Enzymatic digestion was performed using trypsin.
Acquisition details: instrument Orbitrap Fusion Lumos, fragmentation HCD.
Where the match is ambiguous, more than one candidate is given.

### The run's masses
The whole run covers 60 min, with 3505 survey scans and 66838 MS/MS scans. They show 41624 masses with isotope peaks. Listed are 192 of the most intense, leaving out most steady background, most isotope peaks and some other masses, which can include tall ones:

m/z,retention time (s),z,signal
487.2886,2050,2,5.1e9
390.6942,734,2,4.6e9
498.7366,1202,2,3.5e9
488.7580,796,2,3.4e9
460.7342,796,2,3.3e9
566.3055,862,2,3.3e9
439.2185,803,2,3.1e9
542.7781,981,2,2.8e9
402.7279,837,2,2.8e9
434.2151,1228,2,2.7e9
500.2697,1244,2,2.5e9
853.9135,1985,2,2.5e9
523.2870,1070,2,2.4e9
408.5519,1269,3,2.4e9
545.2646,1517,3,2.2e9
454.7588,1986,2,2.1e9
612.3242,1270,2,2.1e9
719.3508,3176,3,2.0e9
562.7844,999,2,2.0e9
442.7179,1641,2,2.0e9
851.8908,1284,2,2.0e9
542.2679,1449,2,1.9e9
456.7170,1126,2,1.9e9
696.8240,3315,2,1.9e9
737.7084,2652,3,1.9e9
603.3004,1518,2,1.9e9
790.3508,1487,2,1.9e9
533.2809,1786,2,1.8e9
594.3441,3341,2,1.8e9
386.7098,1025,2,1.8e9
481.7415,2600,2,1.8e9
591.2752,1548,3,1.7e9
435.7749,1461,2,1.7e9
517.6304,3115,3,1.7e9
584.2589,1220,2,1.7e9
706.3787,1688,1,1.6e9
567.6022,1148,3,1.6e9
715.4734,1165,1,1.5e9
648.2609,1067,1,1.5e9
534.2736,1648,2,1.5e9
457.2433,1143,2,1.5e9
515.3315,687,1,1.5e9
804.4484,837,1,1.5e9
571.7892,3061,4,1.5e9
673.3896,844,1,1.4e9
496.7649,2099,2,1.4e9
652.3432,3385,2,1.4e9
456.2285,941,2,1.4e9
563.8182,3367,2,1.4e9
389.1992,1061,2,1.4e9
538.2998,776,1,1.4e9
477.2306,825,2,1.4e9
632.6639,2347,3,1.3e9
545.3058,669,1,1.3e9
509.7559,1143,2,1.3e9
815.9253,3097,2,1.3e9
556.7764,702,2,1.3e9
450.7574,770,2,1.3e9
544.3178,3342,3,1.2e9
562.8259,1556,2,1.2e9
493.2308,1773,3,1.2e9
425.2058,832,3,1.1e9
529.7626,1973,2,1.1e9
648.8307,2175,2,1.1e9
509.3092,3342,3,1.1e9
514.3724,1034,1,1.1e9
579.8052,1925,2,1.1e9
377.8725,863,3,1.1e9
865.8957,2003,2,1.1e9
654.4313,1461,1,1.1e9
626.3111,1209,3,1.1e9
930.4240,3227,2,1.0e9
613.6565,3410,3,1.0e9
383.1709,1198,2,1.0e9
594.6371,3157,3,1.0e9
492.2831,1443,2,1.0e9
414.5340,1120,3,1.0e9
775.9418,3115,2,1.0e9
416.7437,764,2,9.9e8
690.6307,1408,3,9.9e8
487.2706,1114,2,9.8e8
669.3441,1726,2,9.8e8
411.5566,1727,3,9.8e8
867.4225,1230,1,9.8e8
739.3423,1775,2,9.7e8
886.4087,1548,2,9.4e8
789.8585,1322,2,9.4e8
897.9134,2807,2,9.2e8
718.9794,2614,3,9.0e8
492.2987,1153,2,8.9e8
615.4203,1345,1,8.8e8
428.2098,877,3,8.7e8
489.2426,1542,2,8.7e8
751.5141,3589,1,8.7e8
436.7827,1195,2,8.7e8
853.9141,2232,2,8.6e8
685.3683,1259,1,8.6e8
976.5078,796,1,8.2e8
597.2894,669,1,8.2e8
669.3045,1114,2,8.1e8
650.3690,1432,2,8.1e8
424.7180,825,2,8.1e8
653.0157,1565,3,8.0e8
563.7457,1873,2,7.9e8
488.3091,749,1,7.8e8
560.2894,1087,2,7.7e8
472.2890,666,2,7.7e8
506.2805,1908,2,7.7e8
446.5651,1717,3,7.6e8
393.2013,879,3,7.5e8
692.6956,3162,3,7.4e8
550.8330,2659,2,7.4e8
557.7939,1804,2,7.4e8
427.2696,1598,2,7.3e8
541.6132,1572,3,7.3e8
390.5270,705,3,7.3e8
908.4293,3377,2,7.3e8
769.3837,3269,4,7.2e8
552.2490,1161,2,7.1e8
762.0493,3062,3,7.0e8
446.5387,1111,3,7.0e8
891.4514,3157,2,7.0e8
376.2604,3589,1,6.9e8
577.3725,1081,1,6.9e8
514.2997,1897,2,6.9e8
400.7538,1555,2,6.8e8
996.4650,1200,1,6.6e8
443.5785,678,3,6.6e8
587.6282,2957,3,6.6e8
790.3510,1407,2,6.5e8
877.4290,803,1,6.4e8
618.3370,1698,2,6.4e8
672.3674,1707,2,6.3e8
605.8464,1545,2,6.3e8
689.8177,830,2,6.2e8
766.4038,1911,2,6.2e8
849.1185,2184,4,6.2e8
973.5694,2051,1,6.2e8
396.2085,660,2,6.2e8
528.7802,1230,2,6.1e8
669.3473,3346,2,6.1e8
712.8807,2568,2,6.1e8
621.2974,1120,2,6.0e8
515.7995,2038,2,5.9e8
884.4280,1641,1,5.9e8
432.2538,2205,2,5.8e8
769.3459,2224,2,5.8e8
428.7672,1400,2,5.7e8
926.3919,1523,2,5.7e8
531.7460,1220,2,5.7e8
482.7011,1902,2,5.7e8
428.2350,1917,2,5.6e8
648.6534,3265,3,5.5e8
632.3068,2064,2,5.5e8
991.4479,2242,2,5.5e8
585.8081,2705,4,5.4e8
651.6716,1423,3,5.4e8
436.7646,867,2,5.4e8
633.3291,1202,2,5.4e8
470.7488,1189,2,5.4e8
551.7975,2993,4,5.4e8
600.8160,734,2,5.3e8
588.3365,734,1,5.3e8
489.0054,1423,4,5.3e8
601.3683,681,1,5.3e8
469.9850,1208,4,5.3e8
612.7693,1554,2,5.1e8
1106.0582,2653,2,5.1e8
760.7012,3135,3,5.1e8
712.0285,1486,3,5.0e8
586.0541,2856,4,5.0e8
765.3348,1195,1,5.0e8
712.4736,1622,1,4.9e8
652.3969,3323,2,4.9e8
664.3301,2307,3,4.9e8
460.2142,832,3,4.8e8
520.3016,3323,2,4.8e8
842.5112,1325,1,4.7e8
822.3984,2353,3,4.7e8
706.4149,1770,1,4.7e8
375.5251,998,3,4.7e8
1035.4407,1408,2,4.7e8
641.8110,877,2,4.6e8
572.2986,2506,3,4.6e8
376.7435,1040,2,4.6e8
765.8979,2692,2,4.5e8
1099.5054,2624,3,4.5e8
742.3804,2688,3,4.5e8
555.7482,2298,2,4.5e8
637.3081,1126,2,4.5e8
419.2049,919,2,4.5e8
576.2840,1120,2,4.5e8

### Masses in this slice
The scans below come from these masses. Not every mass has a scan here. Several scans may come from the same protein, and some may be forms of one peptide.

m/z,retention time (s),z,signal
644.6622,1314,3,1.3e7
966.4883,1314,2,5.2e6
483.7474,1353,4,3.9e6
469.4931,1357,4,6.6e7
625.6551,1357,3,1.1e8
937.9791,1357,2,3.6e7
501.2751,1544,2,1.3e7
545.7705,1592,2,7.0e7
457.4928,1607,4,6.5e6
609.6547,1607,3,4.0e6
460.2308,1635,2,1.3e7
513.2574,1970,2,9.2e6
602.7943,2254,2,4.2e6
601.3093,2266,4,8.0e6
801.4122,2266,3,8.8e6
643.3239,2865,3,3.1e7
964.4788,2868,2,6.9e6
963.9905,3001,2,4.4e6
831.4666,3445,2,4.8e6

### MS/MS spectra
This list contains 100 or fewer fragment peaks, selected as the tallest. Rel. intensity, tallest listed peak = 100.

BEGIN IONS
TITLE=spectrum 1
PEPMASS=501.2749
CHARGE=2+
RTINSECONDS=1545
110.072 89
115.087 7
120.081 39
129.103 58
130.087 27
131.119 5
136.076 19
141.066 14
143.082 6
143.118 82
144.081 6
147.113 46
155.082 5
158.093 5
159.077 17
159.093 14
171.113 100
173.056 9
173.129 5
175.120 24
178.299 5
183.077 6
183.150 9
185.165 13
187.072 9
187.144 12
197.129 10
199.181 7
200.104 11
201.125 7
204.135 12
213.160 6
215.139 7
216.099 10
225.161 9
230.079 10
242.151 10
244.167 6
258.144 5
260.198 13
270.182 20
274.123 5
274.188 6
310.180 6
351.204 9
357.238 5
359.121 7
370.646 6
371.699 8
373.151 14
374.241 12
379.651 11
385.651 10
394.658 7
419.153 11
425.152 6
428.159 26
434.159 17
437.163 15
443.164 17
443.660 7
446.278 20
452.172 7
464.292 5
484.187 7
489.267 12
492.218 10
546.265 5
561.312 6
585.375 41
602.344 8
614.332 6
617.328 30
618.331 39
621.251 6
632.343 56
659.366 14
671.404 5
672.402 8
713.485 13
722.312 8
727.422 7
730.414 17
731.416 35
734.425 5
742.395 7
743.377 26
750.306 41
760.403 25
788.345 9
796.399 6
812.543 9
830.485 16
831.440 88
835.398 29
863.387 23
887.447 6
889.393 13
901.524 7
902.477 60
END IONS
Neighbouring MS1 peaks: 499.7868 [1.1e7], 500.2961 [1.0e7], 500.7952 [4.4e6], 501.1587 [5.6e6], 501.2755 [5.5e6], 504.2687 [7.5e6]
Top candidate: VAAQGEWLK 99%
Labelled peaks: 147.113 = y1, 260.198 = y2, 446.278 = y3, 632.343 = y5, 760.403 = y6, 831.440 = y7, 902.477 = y8, 171.113 = b2, 242.151 = b3, 129.103 = y1-H2O, 130.087 = y1-NH3, 614.332 = y5-H2O, 742.395 = y6-H2O, 743.377 = y6-NH3, 371.699 = y6-H2O^2, 143.118 = a2, 373.151 = int. GEW, 159.093 = imm(W)

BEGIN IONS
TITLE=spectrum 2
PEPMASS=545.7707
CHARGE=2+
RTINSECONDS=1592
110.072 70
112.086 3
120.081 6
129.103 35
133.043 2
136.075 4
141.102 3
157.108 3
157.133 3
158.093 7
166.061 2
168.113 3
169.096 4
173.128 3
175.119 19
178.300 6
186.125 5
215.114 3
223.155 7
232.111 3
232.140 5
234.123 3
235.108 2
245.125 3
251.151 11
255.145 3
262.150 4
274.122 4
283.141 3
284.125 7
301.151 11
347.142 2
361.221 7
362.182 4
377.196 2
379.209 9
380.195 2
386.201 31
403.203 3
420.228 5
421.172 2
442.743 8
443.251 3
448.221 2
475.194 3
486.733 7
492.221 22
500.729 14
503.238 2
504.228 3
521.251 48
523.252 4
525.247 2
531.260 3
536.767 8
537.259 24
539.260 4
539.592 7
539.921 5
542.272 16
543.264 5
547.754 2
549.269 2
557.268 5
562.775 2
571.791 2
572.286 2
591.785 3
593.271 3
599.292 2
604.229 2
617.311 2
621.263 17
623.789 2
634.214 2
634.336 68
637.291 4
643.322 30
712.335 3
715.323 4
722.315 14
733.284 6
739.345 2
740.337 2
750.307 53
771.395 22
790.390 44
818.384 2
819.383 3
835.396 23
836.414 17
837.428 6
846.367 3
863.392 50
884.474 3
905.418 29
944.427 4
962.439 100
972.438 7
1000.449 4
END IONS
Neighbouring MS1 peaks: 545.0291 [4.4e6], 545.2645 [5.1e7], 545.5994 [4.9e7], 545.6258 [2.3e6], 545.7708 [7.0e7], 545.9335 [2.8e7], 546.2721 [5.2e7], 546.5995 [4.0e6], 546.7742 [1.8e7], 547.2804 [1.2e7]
Top candidate: KGN[Deamidated]FTYFGR 99%
Labelled peaks: 175.119 = y1, 232.140 = y2, 379.209 = y3, 542.272 = y4, 643.322 = y5, 790.390 = y6, 905.418 = y7, 962.439 = y8, 186.125 = b2, 301.151 = b3, 448.221 = b4, 549.269 = b5, 712.335 = b6, 157.108 = y1-H2O, 158.093 = y1-NH3, 215.114 = y2-NH3, 362.182 = y3-NH3, 525.247 = y4-NH3, 944.427 = y8-H2O, 168.113 = b2-H2O, 169.096 = b2-NH3, 283.141 = b3-H2O, 284.125 = b3-NH3, 531.260 = b5-H2O, 420.228 = a4, 536.767 = parent-H2O^2, 537.259 = parent-NH3^2, 421.172 = int. GN[Deamidated]FT, 112.086 = imm(R-NH3), 120.081 = imm(F), 136.075 = imm(Y)

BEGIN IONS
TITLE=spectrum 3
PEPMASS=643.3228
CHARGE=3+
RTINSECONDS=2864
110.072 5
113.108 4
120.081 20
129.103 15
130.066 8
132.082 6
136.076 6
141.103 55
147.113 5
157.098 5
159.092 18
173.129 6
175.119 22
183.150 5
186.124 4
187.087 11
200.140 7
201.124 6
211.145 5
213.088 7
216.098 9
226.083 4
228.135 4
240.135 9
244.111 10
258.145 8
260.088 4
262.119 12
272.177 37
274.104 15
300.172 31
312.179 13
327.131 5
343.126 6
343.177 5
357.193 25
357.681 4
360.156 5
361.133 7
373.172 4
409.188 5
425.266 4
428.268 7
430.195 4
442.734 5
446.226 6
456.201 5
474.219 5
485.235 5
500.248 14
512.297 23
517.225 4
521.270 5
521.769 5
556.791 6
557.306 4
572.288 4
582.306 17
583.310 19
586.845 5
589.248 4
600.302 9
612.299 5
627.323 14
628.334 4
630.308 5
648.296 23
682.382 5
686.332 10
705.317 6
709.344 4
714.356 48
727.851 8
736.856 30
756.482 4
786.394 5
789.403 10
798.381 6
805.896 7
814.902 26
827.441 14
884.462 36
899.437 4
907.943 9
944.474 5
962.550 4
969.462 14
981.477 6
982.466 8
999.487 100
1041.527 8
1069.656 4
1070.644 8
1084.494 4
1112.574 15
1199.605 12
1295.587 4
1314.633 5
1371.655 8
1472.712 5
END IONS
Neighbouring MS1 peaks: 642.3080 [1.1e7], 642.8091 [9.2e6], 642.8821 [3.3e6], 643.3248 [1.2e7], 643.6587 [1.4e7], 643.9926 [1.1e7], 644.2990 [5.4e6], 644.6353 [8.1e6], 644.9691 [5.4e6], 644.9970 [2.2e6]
Top candidate: IWGVTGDSLN[Deamidated]GLSDSLHR 99%
Labelled peaks: 175.119 = y1, 312.179 = y2, 425.266 = y3, 512.297 = y4, 627.323 = y5, 714.356 = y6, 357.681 = y6^2, 827.441 = y7, 884.462 = y8, 442.734 = y8^2, 999.487 = y9, 500.248 = y9^2, 1112.574 = y10, 556.791 = y10^2, 1199.605 = y11, 600.302 = y11^2, 1314.633 = y12, 1371.655 = y13, 686.332 = y13^2, 1472.712 = y14, 736.856 = y14^2, 786.394 = y15^2, 814.902 = y16^2, 907.943 = y17^2, 300.172 = b2, 357.193 = b3, 557.306 = b5, 981.477 = y9-H2O, 982.466 = y9-NH3, 727.851 = y14-H2O^2, 805.896 = y16-H2O^2, 798.381 = b8-H2O, 1084.494 = b11-NH3, 272.177 = a2, 129.103 = int. GV-CO, 157.098 = int. GV, 173.129 = int. VT-CO, 201.124 = int. VT, 240.135 = int. GVT-H2O, 244.111 = int. WG, 258.145 = int. GVT, 260.088 = int. GDS, 274.104 = int. TGD, 343.177 = int. WGV, 373.172 = int. VTGD, 110.072 = imm(H), 159.092 = imm(W)

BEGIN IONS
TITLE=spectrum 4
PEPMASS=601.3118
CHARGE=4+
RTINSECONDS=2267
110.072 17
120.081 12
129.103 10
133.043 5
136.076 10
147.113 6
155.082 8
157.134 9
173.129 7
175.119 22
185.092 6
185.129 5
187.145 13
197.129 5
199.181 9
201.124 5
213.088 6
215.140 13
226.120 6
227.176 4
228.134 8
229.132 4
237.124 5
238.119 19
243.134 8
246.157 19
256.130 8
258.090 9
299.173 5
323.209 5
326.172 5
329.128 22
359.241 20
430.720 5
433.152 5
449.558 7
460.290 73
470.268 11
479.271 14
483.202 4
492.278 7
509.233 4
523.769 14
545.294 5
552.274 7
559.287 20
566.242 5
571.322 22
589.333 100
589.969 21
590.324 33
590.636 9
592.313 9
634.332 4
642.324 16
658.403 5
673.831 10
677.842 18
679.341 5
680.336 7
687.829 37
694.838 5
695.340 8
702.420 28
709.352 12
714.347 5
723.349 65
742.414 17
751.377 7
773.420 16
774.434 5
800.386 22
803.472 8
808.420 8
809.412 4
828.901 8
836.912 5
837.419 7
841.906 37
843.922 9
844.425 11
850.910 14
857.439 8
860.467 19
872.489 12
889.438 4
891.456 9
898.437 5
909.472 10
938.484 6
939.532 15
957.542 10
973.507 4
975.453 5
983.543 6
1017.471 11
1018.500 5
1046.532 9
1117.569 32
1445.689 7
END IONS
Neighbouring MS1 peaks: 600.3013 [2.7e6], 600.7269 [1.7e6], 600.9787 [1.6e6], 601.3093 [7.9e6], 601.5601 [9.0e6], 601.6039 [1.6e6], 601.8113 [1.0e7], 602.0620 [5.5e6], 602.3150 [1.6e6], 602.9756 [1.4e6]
Top candidate: LLDHSELTHAPC[Carbamidomethyl]APGTLETLAR 99%
Labelled peaks: 175.119 = y1, 246.157 = y2, 359.241 = y3, 460.290 = y4, 589.333 = y5, 702.420 = y6, 803.472 = y7, 957.542 = y9, 479.271 = y9^2, 227.176 = b2, 695.340 = b6, 808.420 = b7, 909.472 = b8, 1046.532 = b9, 523.769 = b9^2, 1117.569 = b10, 559.287 = b10^2, 687.829 = b12^2, 1445.689 = b13, 723.349 = b13^2, 800.386 = b15^2, 850.910 = b16^2, 229.132 = y2-NH3, 571.322 = y5-H2O, 939.532 = y9-H2O, 470.268 = y9-H2O^2, 634.332 = y12-H2O^2, 891.456 = b8-H2O, 714.347 = b13-H2O^2, 841.906 = b16-H2O^2, 199.181 = a2, 155.082 = int. PG, 157.134 = int. LA-CO, 185.129 = int. LA, 187.145 = int. LT-CO, 197.129 = int. LT-H2O, 215.140 = int. LT, 226.120 = int. APG, 238.119 = int. PGT-H2O, 243.134 = int. EL, 256.130 = int. PGT, 258.090 = int. PC[Carbamidomethyl], 329.128 = int. APC[Carbamidomethyl], 483.202 = int. PC[Carbamidomethyl]APG, 110.072 = imm(H), 133.043 = imm(C(cam))

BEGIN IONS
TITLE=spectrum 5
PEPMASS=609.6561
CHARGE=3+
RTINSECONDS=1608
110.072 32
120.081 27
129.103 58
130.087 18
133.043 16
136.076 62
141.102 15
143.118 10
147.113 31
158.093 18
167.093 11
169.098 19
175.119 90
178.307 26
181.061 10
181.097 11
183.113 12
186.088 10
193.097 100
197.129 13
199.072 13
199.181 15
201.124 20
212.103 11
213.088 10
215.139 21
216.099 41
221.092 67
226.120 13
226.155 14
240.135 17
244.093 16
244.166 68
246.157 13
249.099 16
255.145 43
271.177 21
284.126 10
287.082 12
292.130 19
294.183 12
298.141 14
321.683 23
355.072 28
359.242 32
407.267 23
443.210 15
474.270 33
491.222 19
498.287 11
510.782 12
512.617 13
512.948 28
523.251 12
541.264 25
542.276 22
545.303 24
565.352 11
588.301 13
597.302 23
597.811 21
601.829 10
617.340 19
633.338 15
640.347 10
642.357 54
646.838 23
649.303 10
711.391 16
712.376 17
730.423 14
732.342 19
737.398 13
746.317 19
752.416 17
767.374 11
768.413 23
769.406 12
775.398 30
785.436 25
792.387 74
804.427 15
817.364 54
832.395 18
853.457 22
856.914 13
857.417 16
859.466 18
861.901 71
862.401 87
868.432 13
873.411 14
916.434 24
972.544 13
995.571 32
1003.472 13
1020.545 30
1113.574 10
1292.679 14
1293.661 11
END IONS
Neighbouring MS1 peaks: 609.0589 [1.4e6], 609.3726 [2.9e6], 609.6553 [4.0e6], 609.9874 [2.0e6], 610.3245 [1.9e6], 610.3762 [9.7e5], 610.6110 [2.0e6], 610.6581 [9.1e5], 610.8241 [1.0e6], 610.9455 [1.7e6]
Top candidate: GYAPAEKDPISFHAVPK 90%
Labelled peaks: 147.113 = y1, 244.166 = y2, 785.436 = y7, 995.571 = y9, 498.287 = y9^2, 768.413 = y14^2, 512.617 = y14^3, 221.092 = b2, 292.130 = b3, 832.395 = b8, 792.387 = b15^2, 129.103 = y1-H2O, 130.087 = y1-NH3, 226.155 = y2-H2O, 193.097 = a2, 240.135 = int. APA, 298.141 = int. PAE, 541.264 = int. PAEKD, 110.072 = imm(H), 120.081 = imm(F), 136.076 = imm(Y)

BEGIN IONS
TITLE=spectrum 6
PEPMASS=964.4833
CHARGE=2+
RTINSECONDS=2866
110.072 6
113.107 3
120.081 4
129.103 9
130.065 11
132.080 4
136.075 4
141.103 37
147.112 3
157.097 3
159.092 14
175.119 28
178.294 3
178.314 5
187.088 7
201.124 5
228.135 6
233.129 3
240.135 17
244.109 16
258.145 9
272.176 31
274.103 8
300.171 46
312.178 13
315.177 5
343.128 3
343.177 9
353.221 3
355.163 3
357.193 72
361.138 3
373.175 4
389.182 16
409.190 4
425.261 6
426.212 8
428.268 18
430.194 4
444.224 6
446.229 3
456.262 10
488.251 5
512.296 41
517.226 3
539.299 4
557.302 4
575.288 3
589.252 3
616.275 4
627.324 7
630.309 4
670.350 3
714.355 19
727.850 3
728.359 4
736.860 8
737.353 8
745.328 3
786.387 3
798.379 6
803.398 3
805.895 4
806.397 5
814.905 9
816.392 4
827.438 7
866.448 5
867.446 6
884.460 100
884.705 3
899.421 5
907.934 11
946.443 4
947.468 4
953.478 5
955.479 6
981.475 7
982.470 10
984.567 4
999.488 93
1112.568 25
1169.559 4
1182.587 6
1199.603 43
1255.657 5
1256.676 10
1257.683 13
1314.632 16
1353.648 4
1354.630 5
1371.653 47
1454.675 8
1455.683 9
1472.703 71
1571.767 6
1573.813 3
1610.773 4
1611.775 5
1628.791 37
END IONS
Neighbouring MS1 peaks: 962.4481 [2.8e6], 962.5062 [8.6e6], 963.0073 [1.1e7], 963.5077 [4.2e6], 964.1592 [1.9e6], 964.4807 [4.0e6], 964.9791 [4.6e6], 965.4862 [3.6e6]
Same neutral mass as scan 3, at another charge and at about the same time. Shared peaks include scan 3's y11, y12, y13, y14, y14^2, y15^2, y16^2 and y17^2.
Top candidate: IWGVTGDSLN[Deamidated]GLSDSLHR 99%
Labelled peaks: 175.119 = y1, 312.178 = y2, 425.261 = y3, 512.296 = y4, 627.324 = y5, 714.355 = y6, 827.438 = y7, 884.460 = y8, 999.488 = y9, 1112.568 = y10, 1199.603 = y11, 1314.632 = y12, 1371.653 = y13, 1472.703 = y14, 736.860 = y14^2, 1571.767 = y15, 786.387 = y15^2, 1628.791 = y16, 814.905 = y16^2, 907.934 = y17^2, 300.171 = b2, 357.193 = b3, 456.262 = b4, 816.392 = b8, 866.448 = y8-H2O, 981.475 = y9-H2O, 982.470 = y9-NH3, 1182.587 = y11-NH3, 1353.648 = y13-H2O, 1354.630 = y13-NH3, 1455.683 = y14-NH3, 727.850 = y14-H2O^2, 1610.773 = y16-H2O, 1611.775 = y16-NH3, 805.895 = y16-H2O^2, 899.421 = y17-NH3^2, 539.299 = b5-H2O, 798.379 = b8-H2O, 272.176 = a2, 428.268 = a4, 955.479 = parent-H2O^2, 129.103 = int. GV-CO, 157.097 = int. GV, 201.124 = int. VT, 240.135 = int. GVT-H2O, 244.109 = int. WG, 258.145 = int. GVT, 274.103 = int. TGD, 343.177 = int. WGV, 361.138 = int. TGDS, 373.175 = int. VTGD, 444.224 = int. WGVT, 110.072 = imm(H), 159.092 = imm(W), 806.397 = y16-H2O^2 isotope

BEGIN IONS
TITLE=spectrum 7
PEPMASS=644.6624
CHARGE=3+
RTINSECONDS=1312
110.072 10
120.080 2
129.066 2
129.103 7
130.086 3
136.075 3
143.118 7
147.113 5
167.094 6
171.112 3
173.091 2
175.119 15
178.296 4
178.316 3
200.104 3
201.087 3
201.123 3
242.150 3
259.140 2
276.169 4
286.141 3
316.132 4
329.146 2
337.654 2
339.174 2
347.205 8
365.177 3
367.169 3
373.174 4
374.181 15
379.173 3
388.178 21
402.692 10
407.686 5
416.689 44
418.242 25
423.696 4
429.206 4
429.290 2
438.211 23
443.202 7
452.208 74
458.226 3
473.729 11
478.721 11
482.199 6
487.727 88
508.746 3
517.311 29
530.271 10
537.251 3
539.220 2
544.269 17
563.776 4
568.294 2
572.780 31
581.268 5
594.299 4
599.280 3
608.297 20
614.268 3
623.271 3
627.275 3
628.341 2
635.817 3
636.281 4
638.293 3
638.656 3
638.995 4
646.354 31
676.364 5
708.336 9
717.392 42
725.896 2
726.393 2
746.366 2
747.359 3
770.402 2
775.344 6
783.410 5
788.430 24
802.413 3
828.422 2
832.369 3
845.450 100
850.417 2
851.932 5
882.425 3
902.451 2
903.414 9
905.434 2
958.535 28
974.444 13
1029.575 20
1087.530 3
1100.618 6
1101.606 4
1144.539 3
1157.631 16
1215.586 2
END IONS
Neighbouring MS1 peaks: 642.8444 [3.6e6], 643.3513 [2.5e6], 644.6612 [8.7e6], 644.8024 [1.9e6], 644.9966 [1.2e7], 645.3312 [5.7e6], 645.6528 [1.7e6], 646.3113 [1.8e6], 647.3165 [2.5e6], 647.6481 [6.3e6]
Top candidate: AGTHDVH[Carbamidomethyl]GAALGAAEVAATR 90%
Labelled peaks: 175.119 = y1, 276.169 = y2, 347.205 = y3, 418.242 = y4, 517.311 = y5, 646.354 = y6, 717.392 = y7, 788.430 = y8, 845.450 = y9, 958.535 = y10, 1029.575 = y11, 1100.618 = y12, 1157.631 = y13, 676.364 = y14^2, 725.896 = y15^2, 783.410 = y16^2, 851.932 = y17^2, 568.294 = y17^3, 902.451 = y18^2, 129.066 = b2, 367.169 = b4, 482.199 = b5, 581.268 = b6, 775.344 = b7, 388.178 = b7^2, 832.369 = b8, 416.689 = b8^2, 903.414 = b9, 452.208 = b9^2, 974.444 = b10, 487.727 = b10^2, 1087.530 = b11, 544.269 = b11^2, 1144.539 = b12, 572.780 = b12^2, 1215.586 = b13, 608.297 = b13^2, 708.336 = b15^2, 259.140 = y2-NH3, 628.341 = y6-H2O, 828.422 = y9-NH3, 379.173 = b7-H2O^2, 407.686 = b8-H2O^2, 443.202 = b9-H2O^2, 478.721 = b10-H2O^2, 563.776 = b12-H2O^2, 747.359 = a7, 638.656 = parent-H2O^3, 638.995 = parent-NH3^3, 143.118 = int. LG-CO, 171.112 = int. LG, 173.091 = int. AT, 200.104 = int. GAA, 201.087 = int. AE, 242.150 = int. ALG, 329.146 = int. GAAE, 110.072 = imm(H), 726.393 = y15^2 isotope

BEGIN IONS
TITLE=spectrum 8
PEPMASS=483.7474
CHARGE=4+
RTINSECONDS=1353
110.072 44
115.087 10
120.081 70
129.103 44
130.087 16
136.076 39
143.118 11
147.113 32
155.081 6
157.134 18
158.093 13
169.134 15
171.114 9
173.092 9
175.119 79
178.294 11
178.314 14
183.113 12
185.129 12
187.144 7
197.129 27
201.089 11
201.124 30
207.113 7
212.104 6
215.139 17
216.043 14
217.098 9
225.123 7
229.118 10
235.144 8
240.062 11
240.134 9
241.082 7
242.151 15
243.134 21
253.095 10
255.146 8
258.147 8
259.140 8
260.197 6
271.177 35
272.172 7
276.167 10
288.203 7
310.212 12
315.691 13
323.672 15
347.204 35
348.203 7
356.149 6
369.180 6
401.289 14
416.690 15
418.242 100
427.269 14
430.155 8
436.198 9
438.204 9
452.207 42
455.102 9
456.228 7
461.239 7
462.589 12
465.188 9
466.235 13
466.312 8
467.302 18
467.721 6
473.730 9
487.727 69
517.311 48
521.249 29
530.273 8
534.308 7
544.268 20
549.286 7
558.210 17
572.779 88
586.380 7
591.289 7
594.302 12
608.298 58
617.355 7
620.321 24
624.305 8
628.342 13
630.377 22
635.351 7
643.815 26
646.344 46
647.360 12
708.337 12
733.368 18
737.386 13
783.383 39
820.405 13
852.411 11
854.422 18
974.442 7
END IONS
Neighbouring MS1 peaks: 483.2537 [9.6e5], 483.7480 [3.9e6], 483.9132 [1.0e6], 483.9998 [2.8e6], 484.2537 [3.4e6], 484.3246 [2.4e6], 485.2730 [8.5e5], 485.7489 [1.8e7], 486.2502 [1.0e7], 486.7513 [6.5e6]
Top candidate: AGTHD[Carbamidomethyl]VHGAALGAAEVAATR 20% or AGTHDVH[Carbamidomethyl]GAALGAAEVAATR 20% or AGTH[Carbamidomethyl]DVHGAALGAAEVAATR 15% or [Carbamidomethyl]-AGTHDVHGAALGAAEVAATR 15% or something unlisted 30%
Same sequence; the site is what is uncertain.
Labelled peaks (top candidate): 175.119 = y1, 276.167 = y2, 347.204 = y3, 418.242 = y4, 517.311 = y5, 416.690 = b8^2, 452.207 = b9^2, 974.442 = b10, 487.727 = b10^2, 544.268 = b11^2, 572.779 = b12^2, 608.298 = b13^2, 643.815 = b14^2, 708.337 = b15^2, 158.093 = y1-NH3, 259.140 = y2-NH3, 628.342 = y6-H2O, 212.104 = b3-H2O, 242.151 = int. ALG, 110.072 = imm(H)

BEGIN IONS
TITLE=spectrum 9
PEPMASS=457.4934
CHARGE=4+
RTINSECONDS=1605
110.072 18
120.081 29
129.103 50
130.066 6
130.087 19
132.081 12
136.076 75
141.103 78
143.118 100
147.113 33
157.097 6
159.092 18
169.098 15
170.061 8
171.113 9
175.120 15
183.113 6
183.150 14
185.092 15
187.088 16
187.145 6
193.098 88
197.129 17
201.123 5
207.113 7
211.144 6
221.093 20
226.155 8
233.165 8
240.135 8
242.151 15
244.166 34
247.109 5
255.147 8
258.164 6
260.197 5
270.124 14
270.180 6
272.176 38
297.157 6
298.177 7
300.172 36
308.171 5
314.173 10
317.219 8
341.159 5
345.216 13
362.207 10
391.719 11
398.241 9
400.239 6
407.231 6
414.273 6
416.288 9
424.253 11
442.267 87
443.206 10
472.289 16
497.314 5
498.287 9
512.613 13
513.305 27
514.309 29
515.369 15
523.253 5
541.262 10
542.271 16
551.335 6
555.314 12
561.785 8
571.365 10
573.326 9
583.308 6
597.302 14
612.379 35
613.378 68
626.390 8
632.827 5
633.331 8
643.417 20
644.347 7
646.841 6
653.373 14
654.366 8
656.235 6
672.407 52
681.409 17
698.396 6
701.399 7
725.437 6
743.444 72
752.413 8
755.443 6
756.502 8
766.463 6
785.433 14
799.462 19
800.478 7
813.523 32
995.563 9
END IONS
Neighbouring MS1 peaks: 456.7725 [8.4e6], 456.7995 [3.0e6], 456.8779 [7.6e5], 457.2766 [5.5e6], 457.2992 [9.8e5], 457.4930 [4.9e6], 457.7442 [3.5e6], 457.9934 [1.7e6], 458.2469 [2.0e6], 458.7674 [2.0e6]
Same neutral mass as scan 5, in a different charge state and at about the same time. Recurring here: scan 5's b2, y1, y2, y7, y9, y9^2 and y14^3.
Top candidate: GYAPAEKDPISFHAVPK 99%
Labelled peaks: 147.113 = y1, 244.166 = y2, 414.273 = y4, 551.335 = y5, 698.396 = y6, 785.433 = y7, 995.563 = y9, 498.287 = y9^2, 512.613 = y14^3, 221.093 = b2, 129.103 = y1-H2O, 130.087 = y1-NH3, 226.155 = y2-H2O, 193.098 = a2, 240.135 = int. APA, 298.177 = int. PIS, 308.171 = int. HAV, 443.206 = int. SFHA, 541.262 = int. PAEKD, 110.072 = imm(H), 120.081 = imm(F), 136.076 = imm(Y)
Likely also present: VGLQVVAVK/2 at m/z 456.80, with 157.097 = b2, 270.180 = b3, 317.219 = y3, 398.241 = b4, 416.288 = y4, 643.417 = y6, 756.502 = y7, 813.523 = y8

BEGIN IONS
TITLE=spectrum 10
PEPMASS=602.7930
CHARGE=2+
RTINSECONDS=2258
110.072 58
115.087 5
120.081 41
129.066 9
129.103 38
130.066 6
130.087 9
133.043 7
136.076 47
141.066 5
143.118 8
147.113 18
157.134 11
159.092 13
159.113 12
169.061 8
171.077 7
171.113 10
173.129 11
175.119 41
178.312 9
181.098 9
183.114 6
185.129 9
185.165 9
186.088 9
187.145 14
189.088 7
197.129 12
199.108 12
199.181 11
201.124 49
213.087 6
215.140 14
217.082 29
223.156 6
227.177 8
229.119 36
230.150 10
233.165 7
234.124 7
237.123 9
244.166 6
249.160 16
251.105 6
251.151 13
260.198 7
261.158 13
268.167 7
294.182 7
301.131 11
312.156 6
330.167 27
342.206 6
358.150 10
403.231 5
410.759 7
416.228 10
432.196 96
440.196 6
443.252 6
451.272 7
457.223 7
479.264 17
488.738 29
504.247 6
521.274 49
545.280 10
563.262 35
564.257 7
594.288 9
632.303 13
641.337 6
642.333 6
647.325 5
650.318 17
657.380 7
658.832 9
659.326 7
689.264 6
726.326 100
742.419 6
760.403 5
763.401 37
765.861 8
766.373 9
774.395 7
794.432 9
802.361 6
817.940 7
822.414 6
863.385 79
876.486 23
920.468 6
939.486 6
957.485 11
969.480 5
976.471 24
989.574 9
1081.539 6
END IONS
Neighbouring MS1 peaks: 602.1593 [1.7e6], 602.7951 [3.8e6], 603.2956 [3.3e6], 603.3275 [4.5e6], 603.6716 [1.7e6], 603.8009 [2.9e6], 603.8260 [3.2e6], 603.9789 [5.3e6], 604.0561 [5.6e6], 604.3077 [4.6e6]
Top candidate: DLLHYC[Carbamidomethyl]LDR 99%
Labelled peaks: 175.119 = y1, 403.231 = y3, 563.262 = y4, 726.326 = y5, 863.385 = y6, 432.196 = y6^2, 976.471 = y7, 488.738 = y7^2, 545.280 = y8^2, 229.119 = b2, 342.206 = b3, 479.264 = b4, 802.361 = b6, 201.124 = a2, 199.181 = int. LL-CO, 223.156 = int. LH-CO, 227.177 = int. LL, 251.151 = int. LH, 301.131 = int. HY, 110.072 = imm(H), 133.043 = imm(C(cam)), 136.076 = imm(Y)

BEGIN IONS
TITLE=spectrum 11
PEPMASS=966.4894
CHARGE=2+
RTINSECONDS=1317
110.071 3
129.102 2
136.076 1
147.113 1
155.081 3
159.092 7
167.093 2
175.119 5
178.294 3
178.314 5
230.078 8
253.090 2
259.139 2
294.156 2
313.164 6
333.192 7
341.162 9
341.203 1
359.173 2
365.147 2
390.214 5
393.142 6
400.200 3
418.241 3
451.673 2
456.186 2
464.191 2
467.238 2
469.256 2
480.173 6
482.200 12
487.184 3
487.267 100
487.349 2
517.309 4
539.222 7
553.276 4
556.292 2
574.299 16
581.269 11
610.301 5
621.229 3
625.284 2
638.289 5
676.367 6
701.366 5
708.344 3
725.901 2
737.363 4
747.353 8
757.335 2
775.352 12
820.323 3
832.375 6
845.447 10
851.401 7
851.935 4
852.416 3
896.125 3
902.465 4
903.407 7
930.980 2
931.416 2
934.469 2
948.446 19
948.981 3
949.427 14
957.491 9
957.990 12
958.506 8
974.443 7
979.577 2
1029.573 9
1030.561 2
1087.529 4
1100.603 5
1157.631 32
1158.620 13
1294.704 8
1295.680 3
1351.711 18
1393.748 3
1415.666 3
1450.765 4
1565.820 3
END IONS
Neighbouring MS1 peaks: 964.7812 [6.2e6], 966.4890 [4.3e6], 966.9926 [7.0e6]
The same neutral mass as scan 7, in a different charge state and at about the same time. Recurring here: that scan's y9, y11, y12, y13, y14^2, y15^2, y17^2 and y18^2.
Top candidate: AGTHDVH[Carbamidomethyl]GAALGAAEVAATR 75% or something unlisted 25%
Labelled peaks: 175.119 = y1, 418.241 = y4, 517.309 = y5, 845.447 = y9, 1029.573 = y11, 1100.603 = y12, 1157.631 = y13, 1351.711 = y14, 676.367 = y14^2, 1450.765 = y15, 725.901 = y15^2, 1565.820 = y16, 851.935 = y17^2, 902.465 = y18^2, 930.980 = y19^2, 482.200 = b5, 581.269 = b6, 775.352 = b7, 832.375 = b8, 903.407 = b9, 974.443 = b10, 1087.529 = b11, 1415.666 = b15, 708.344 = b15^2, 259.139 = y2-NH3, 464.191 = b5-H2O, 757.335 = b7-H2O, 553.276 = a6, 747.353 = a7, 957.491 = parent-H2O^2, 957.990 = parent-NH3^2, 110.071 = imm(H)

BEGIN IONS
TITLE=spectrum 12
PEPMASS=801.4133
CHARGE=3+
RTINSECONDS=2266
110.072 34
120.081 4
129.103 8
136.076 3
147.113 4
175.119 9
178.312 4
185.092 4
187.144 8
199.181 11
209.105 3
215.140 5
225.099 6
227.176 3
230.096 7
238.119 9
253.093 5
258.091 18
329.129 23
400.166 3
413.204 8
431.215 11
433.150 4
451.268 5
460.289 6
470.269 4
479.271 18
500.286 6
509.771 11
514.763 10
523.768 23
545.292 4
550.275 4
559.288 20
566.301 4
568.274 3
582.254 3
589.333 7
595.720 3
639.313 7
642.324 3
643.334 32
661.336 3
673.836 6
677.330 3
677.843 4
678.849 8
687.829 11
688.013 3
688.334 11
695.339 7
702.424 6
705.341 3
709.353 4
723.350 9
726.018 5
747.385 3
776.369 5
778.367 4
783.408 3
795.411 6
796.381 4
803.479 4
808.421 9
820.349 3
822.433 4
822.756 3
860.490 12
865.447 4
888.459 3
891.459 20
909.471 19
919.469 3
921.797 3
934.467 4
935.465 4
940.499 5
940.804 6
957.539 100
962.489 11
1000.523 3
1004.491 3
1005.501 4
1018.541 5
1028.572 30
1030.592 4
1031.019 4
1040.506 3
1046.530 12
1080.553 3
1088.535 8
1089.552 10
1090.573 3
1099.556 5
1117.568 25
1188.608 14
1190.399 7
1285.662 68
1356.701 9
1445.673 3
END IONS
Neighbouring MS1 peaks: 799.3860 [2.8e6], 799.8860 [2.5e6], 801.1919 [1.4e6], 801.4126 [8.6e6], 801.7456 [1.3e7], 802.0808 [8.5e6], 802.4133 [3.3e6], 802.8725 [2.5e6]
Same neutral mass as scan 4, at another charge and at about the same time. Shared peaks include that scan's b10^2, b12^2, b13^2, y1, y4, y5, y6 and y9.
Top candidate: LLDHSELTHAPC[Carbamidomethyl]APGTLETLAR 99%
Labelled peaks: 175.119 = y1, 460.289 = y4, 589.333 = y5, 702.424 = y6, 860.490 = y8, 957.539 = y9, 1028.572 = y10, 1188.608 = y11, 1285.662 = y12, 643.334 = y12^2, 1356.701 = y13, 678.849 = y13^2, 747.385 = y14^2, 962.489 = y18^2, 1031.019 = y19^2, 1088.535 = y20^2, 726.018 = y20^3, 227.176 = b2, 566.301 = b5, 695.339 = b6, 808.421 = b7, 909.471 = b8, 1046.530 = b9, 523.768 = b9^2, 1117.568 = b10, 559.288 = b10^2, 687.829 = b12^2, 723.350 = b13^2, 470.269 = y9-H2O^2, 677.330 = b6-H2O, 891.459 = b8-H2O, 514.763 = b9-H2O^2, 1099.556 = b10-H2O, 199.181 = a2, 1018.541 = a9, 795.411 = parent-H2O^3, 187.144 = int. LT-CO, 209.105 = int. HA, 215.140 = int. LT, 225.099 = int. HS, 230.096 = int. PC[Carbamidomethyl]-CO, 253.093 = int. DH, 258.091 = int. PC[Carbamidomethyl], 329.129 = int. APC[Carbamidomethyl], 400.166 = int. APC[Carbamidomethyl]A, 431.215 = int. SELT, 110.072 = imm(H), 688.334 = b12^2 isotope

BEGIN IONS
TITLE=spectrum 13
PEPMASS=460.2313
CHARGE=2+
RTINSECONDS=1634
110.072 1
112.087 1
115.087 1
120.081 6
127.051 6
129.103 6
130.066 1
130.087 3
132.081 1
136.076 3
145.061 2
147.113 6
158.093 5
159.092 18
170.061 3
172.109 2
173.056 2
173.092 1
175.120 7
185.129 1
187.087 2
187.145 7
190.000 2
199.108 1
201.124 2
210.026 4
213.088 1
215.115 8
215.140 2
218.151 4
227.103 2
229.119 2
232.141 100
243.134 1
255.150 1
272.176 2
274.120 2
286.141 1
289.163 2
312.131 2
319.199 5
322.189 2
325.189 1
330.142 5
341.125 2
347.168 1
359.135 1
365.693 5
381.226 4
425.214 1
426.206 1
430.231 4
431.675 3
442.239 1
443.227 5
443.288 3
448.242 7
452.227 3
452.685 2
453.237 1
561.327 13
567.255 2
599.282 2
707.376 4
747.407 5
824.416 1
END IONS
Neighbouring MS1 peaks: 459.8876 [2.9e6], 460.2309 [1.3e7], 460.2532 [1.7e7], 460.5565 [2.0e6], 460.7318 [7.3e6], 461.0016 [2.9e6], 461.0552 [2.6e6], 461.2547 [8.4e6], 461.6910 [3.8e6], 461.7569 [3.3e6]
Top candidate: GDWLETAK 99%
Labelled peaks: 147.113 = y1, 218.151 = y2, 319.199 = y3, 448.242 = y4, 561.327 = y5, 747.407 = y6, 173.056 = b2, 359.135 = b3, 129.103 = y1-H2O, 130.087 = y1-NH3, 201.124 = y2-NH3, 430.231 = y4-H2O, 365.693 = y6-NH3^2, 341.125 = b3-H2O, 145.061 = a2, 159.092 = imm(W)

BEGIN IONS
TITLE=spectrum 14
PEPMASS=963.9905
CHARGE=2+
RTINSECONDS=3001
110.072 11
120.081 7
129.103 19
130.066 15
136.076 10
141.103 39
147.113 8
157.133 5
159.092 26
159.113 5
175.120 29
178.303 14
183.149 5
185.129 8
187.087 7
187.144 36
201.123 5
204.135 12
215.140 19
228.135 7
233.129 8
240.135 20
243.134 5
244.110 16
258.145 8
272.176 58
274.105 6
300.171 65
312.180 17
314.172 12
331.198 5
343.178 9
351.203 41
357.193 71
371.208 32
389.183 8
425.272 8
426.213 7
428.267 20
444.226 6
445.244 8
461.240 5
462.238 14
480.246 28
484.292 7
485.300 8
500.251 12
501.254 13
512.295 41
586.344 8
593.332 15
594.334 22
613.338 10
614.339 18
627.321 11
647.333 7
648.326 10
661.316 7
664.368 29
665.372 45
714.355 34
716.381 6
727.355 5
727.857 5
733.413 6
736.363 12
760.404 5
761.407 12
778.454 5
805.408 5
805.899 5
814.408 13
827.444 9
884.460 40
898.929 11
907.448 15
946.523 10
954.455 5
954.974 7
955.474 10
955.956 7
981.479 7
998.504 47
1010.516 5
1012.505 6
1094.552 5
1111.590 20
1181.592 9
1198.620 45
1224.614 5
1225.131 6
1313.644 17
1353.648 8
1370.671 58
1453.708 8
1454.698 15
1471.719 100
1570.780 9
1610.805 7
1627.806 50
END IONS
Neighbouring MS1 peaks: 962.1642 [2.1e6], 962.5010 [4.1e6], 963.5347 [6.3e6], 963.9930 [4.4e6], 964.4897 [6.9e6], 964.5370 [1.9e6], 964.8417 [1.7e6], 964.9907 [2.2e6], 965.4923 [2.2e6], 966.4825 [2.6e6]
Compared with scan 3, this peptide measures about 0.98 Da lighter. Shared peaks include that scan's b3, y1, y2, y4, y5, y6, y7 and y8. Shifted by that mass: that scan's y9 to 998.504, y10 to 1111.590, y11 to 1198.620, y12 to 1313.644, y13 to 1370.671.
Top candidate: IWGVTGDSLNGLSDSLHR 99%
Labelled peaks: 175.120 = y1, 312.180 = y2, 512.295 = y4, 627.321 = y5, 714.355 = y6, 827.444 = y7, 884.460 = y8, 998.504 = y9, 1111.590 = y10, 1198.620 = y11, 1313.644 = y12, 1370.671 = y13, 1471.719 = y14, 736.363 = y14^2, 1570.780 = y15, 1627.806 = y16, 814.408 = y16^2, 907.448 = y17^2, 300.171 = b2, 357.193 = b3, 981.479 = y9-NH3, 1094.552 = y10-NH3, 1181.592 = y11-NH3, 648.326 = y12-H2O^2, 1353.648 = y13-NH3, 1453.708 = y14-H2O, 1454.698 = y14-NH3, 727.355 = y14-H2O^2, 805.408 = y16-H2O^2, 805.899 = y16-NH3^2, 898.929 = y17-NH3^2, 272.176 = a2, 955.474 = parent-NH3^2, 201.123 = int. VT, 228.135 = int. LN, 240.135 = int. GVT-H2O, 244.110 = int. WG, 258.145 = int. GVT, 274.105 = int. TGD, 343.178 = int. WGV, 444.226 = int. WGVT, 110.072 = imm(H), 159.092 = imm(W), 727.857 = y14-H2O^2 isotope

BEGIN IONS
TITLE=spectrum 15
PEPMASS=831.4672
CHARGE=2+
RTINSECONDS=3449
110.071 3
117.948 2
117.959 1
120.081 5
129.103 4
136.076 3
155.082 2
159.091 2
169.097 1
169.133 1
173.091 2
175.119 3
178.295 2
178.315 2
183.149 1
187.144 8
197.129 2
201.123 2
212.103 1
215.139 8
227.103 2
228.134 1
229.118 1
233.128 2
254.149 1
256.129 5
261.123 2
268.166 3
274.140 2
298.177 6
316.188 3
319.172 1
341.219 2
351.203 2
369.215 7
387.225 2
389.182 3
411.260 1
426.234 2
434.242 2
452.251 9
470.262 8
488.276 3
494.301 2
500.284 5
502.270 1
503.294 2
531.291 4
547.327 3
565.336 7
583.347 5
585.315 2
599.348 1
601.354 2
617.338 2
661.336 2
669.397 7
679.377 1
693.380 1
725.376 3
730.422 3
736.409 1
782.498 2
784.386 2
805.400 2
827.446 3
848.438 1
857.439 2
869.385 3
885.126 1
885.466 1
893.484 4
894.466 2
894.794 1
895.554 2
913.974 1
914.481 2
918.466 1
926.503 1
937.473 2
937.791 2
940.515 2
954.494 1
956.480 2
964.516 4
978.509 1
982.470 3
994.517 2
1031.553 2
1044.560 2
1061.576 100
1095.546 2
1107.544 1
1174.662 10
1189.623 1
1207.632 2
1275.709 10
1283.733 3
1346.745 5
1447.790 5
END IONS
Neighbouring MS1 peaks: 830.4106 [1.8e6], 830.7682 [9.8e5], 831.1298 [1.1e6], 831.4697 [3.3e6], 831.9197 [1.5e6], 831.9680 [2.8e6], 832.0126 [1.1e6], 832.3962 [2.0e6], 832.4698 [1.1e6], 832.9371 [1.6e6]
Top candidate: TLTATLPAYLNALSGR 99%
Labelled peaks: 175.119 = y1, 319.172 = y3, 503.294 = y5, 617.338 = y6, 730.422 = y7, 893.484 = y8, 964.516 = y9, 1061.576 = y10, 531.291 = y10^2, 1174.662 = y11, 1275.709 = y12, 1346.745 = y13, 1447.790 = y14, 215.139 = b2, 316.188 = b3, 387.225 = b4, 488.276 = b5, 601.354 = b6, 197.129 = b2-H2O, 298.177 = b3-H2O, 369.215 = b4-H2O, 470.262 = b5-H2O, 583.347 = b6-H2O, 187.144 = a2, 155.082 = int. TA-H2O, 169.097 = int. PA, 173.091 = int. TA, 201.123 = int. LS, 228.134 = int. LN, 256.129 = int. TAT-H2O, 274.140 = int. TAT, 136.076 = imm(Y)

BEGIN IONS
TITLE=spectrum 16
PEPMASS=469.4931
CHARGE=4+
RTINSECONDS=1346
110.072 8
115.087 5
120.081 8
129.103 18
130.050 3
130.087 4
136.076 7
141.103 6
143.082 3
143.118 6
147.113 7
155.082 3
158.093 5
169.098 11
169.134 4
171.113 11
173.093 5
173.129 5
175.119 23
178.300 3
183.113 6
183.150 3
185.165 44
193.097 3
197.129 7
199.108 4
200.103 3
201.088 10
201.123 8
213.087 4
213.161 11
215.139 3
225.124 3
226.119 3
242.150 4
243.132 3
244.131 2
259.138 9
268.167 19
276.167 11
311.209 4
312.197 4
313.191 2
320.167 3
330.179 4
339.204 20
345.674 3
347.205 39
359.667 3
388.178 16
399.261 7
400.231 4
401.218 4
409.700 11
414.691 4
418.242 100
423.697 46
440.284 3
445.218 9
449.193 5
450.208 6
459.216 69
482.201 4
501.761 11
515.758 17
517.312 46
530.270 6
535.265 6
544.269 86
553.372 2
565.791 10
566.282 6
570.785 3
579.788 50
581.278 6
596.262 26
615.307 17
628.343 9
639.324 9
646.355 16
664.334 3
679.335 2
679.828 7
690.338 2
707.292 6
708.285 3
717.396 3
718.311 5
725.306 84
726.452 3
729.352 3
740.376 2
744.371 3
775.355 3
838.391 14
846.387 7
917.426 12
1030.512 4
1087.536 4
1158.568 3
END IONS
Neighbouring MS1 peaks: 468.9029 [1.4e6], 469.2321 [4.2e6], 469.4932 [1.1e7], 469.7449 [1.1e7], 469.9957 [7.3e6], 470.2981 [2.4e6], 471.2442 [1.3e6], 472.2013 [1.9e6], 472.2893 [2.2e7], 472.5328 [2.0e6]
Against scan 7, the neutral mass is about 57.02 Da lighter. The peaks in common include scan 7's b5, y1, y2, y3, y4, y5, y6 and y7. Shifted by that mass, divided by the ion's charge: that scan's b7^2 to 359.667, b8 to 775.355, b8^2 to 388.178, b9 to 846.387, b9^2 to 423.697.
Top candidate: AGTHDVHGAALGAAEVAATR 99%
Labelled peaks: 175.119 = y1, 276.167 = y2, 347.205 = y3, 418.242 = y4, 517.312 = y5, 646.355 = y6, 717.396 = y7, 482.201 = b5, 359.667 = b7^2, 775.355 = b8, 388.178 = b8^2, 846.387 = b9, 423.697 = b9^2, 917.426 = b10, 459.216 = b10^2, 1030.512 = b11, 515.758 = b11^2, 1087.536 = b12, 544.269 = b12^2, 1158.568 = b13, 579.788 = b13^2, 615.307 = b14^2, 679.828 = b15^2, 158.093 = y1-NH3, 259.138 = y2-NH3, 330.179 = y3-NH3, 400.231 = y4-H2O, 401.218 = y4-NH3, 628.343 = y6-H2O, 414.691 = b9-H2O^2, 450.208 = b10-H2O^2, 535.265 = b12-H2O^2, 570.785 = b13-H2O^2, 115.087 = int. AA-CO, 143.082 = int. AA, 143.118 = int. LG-CO, 155.082 = int. AT-H2O, 171.113 = int. LG, 173.093 = int. AT, 200.103 = int. GAA, 201.088 = int. AE, 226.119 = int. AAT-H2O, 242.150 = int. ALG, 244.131 = int. AAT, 313.191 = int. GAAL, 110.072 = imm(H)

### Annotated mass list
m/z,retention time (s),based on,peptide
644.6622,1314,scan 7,AGTHDVH[Carbamidomethyl]GAALGAAEVAATR
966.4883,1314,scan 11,AGTHDVH[Carbamidomethyl]GAALGAAEVAATR (uncertain)
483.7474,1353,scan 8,AGTHD[Carbamidomethyl]VHGAALGAAEVAATR (only a guess)
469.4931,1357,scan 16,AGTHDVHGAALGAAEVAATR
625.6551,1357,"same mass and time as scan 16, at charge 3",AGTHDVHGAALGAAEVAATR
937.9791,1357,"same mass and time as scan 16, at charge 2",AGTHDVHGAALGAAEVAATR
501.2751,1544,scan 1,VAAQGEWLK
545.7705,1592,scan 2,KGN[Deamidated]FTYFGR
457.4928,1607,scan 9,GYAPAEKDPISFHAVPK
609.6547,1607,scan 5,GYAPAEKDPISFHAVPK
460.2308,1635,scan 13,GDWLETAK
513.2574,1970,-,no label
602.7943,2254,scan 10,DLLHYC[Carbamidomethyl]LDR
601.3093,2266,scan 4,LLDHSELTHAPC[Carbamidomethyl]APGTLETLAR
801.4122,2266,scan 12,LLDHSELTHAPC[Carbamidomethyl]APGTLETLAR
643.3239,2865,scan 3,IWGVTGDSLN[Deamidated]GLSDSLHR
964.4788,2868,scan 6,IWGVTGDSLN[Deamidated]GLSDSLHR
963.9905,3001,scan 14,IWGVTGDSLNGLSDSLHR
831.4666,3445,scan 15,TLTATLPAYLNALSGR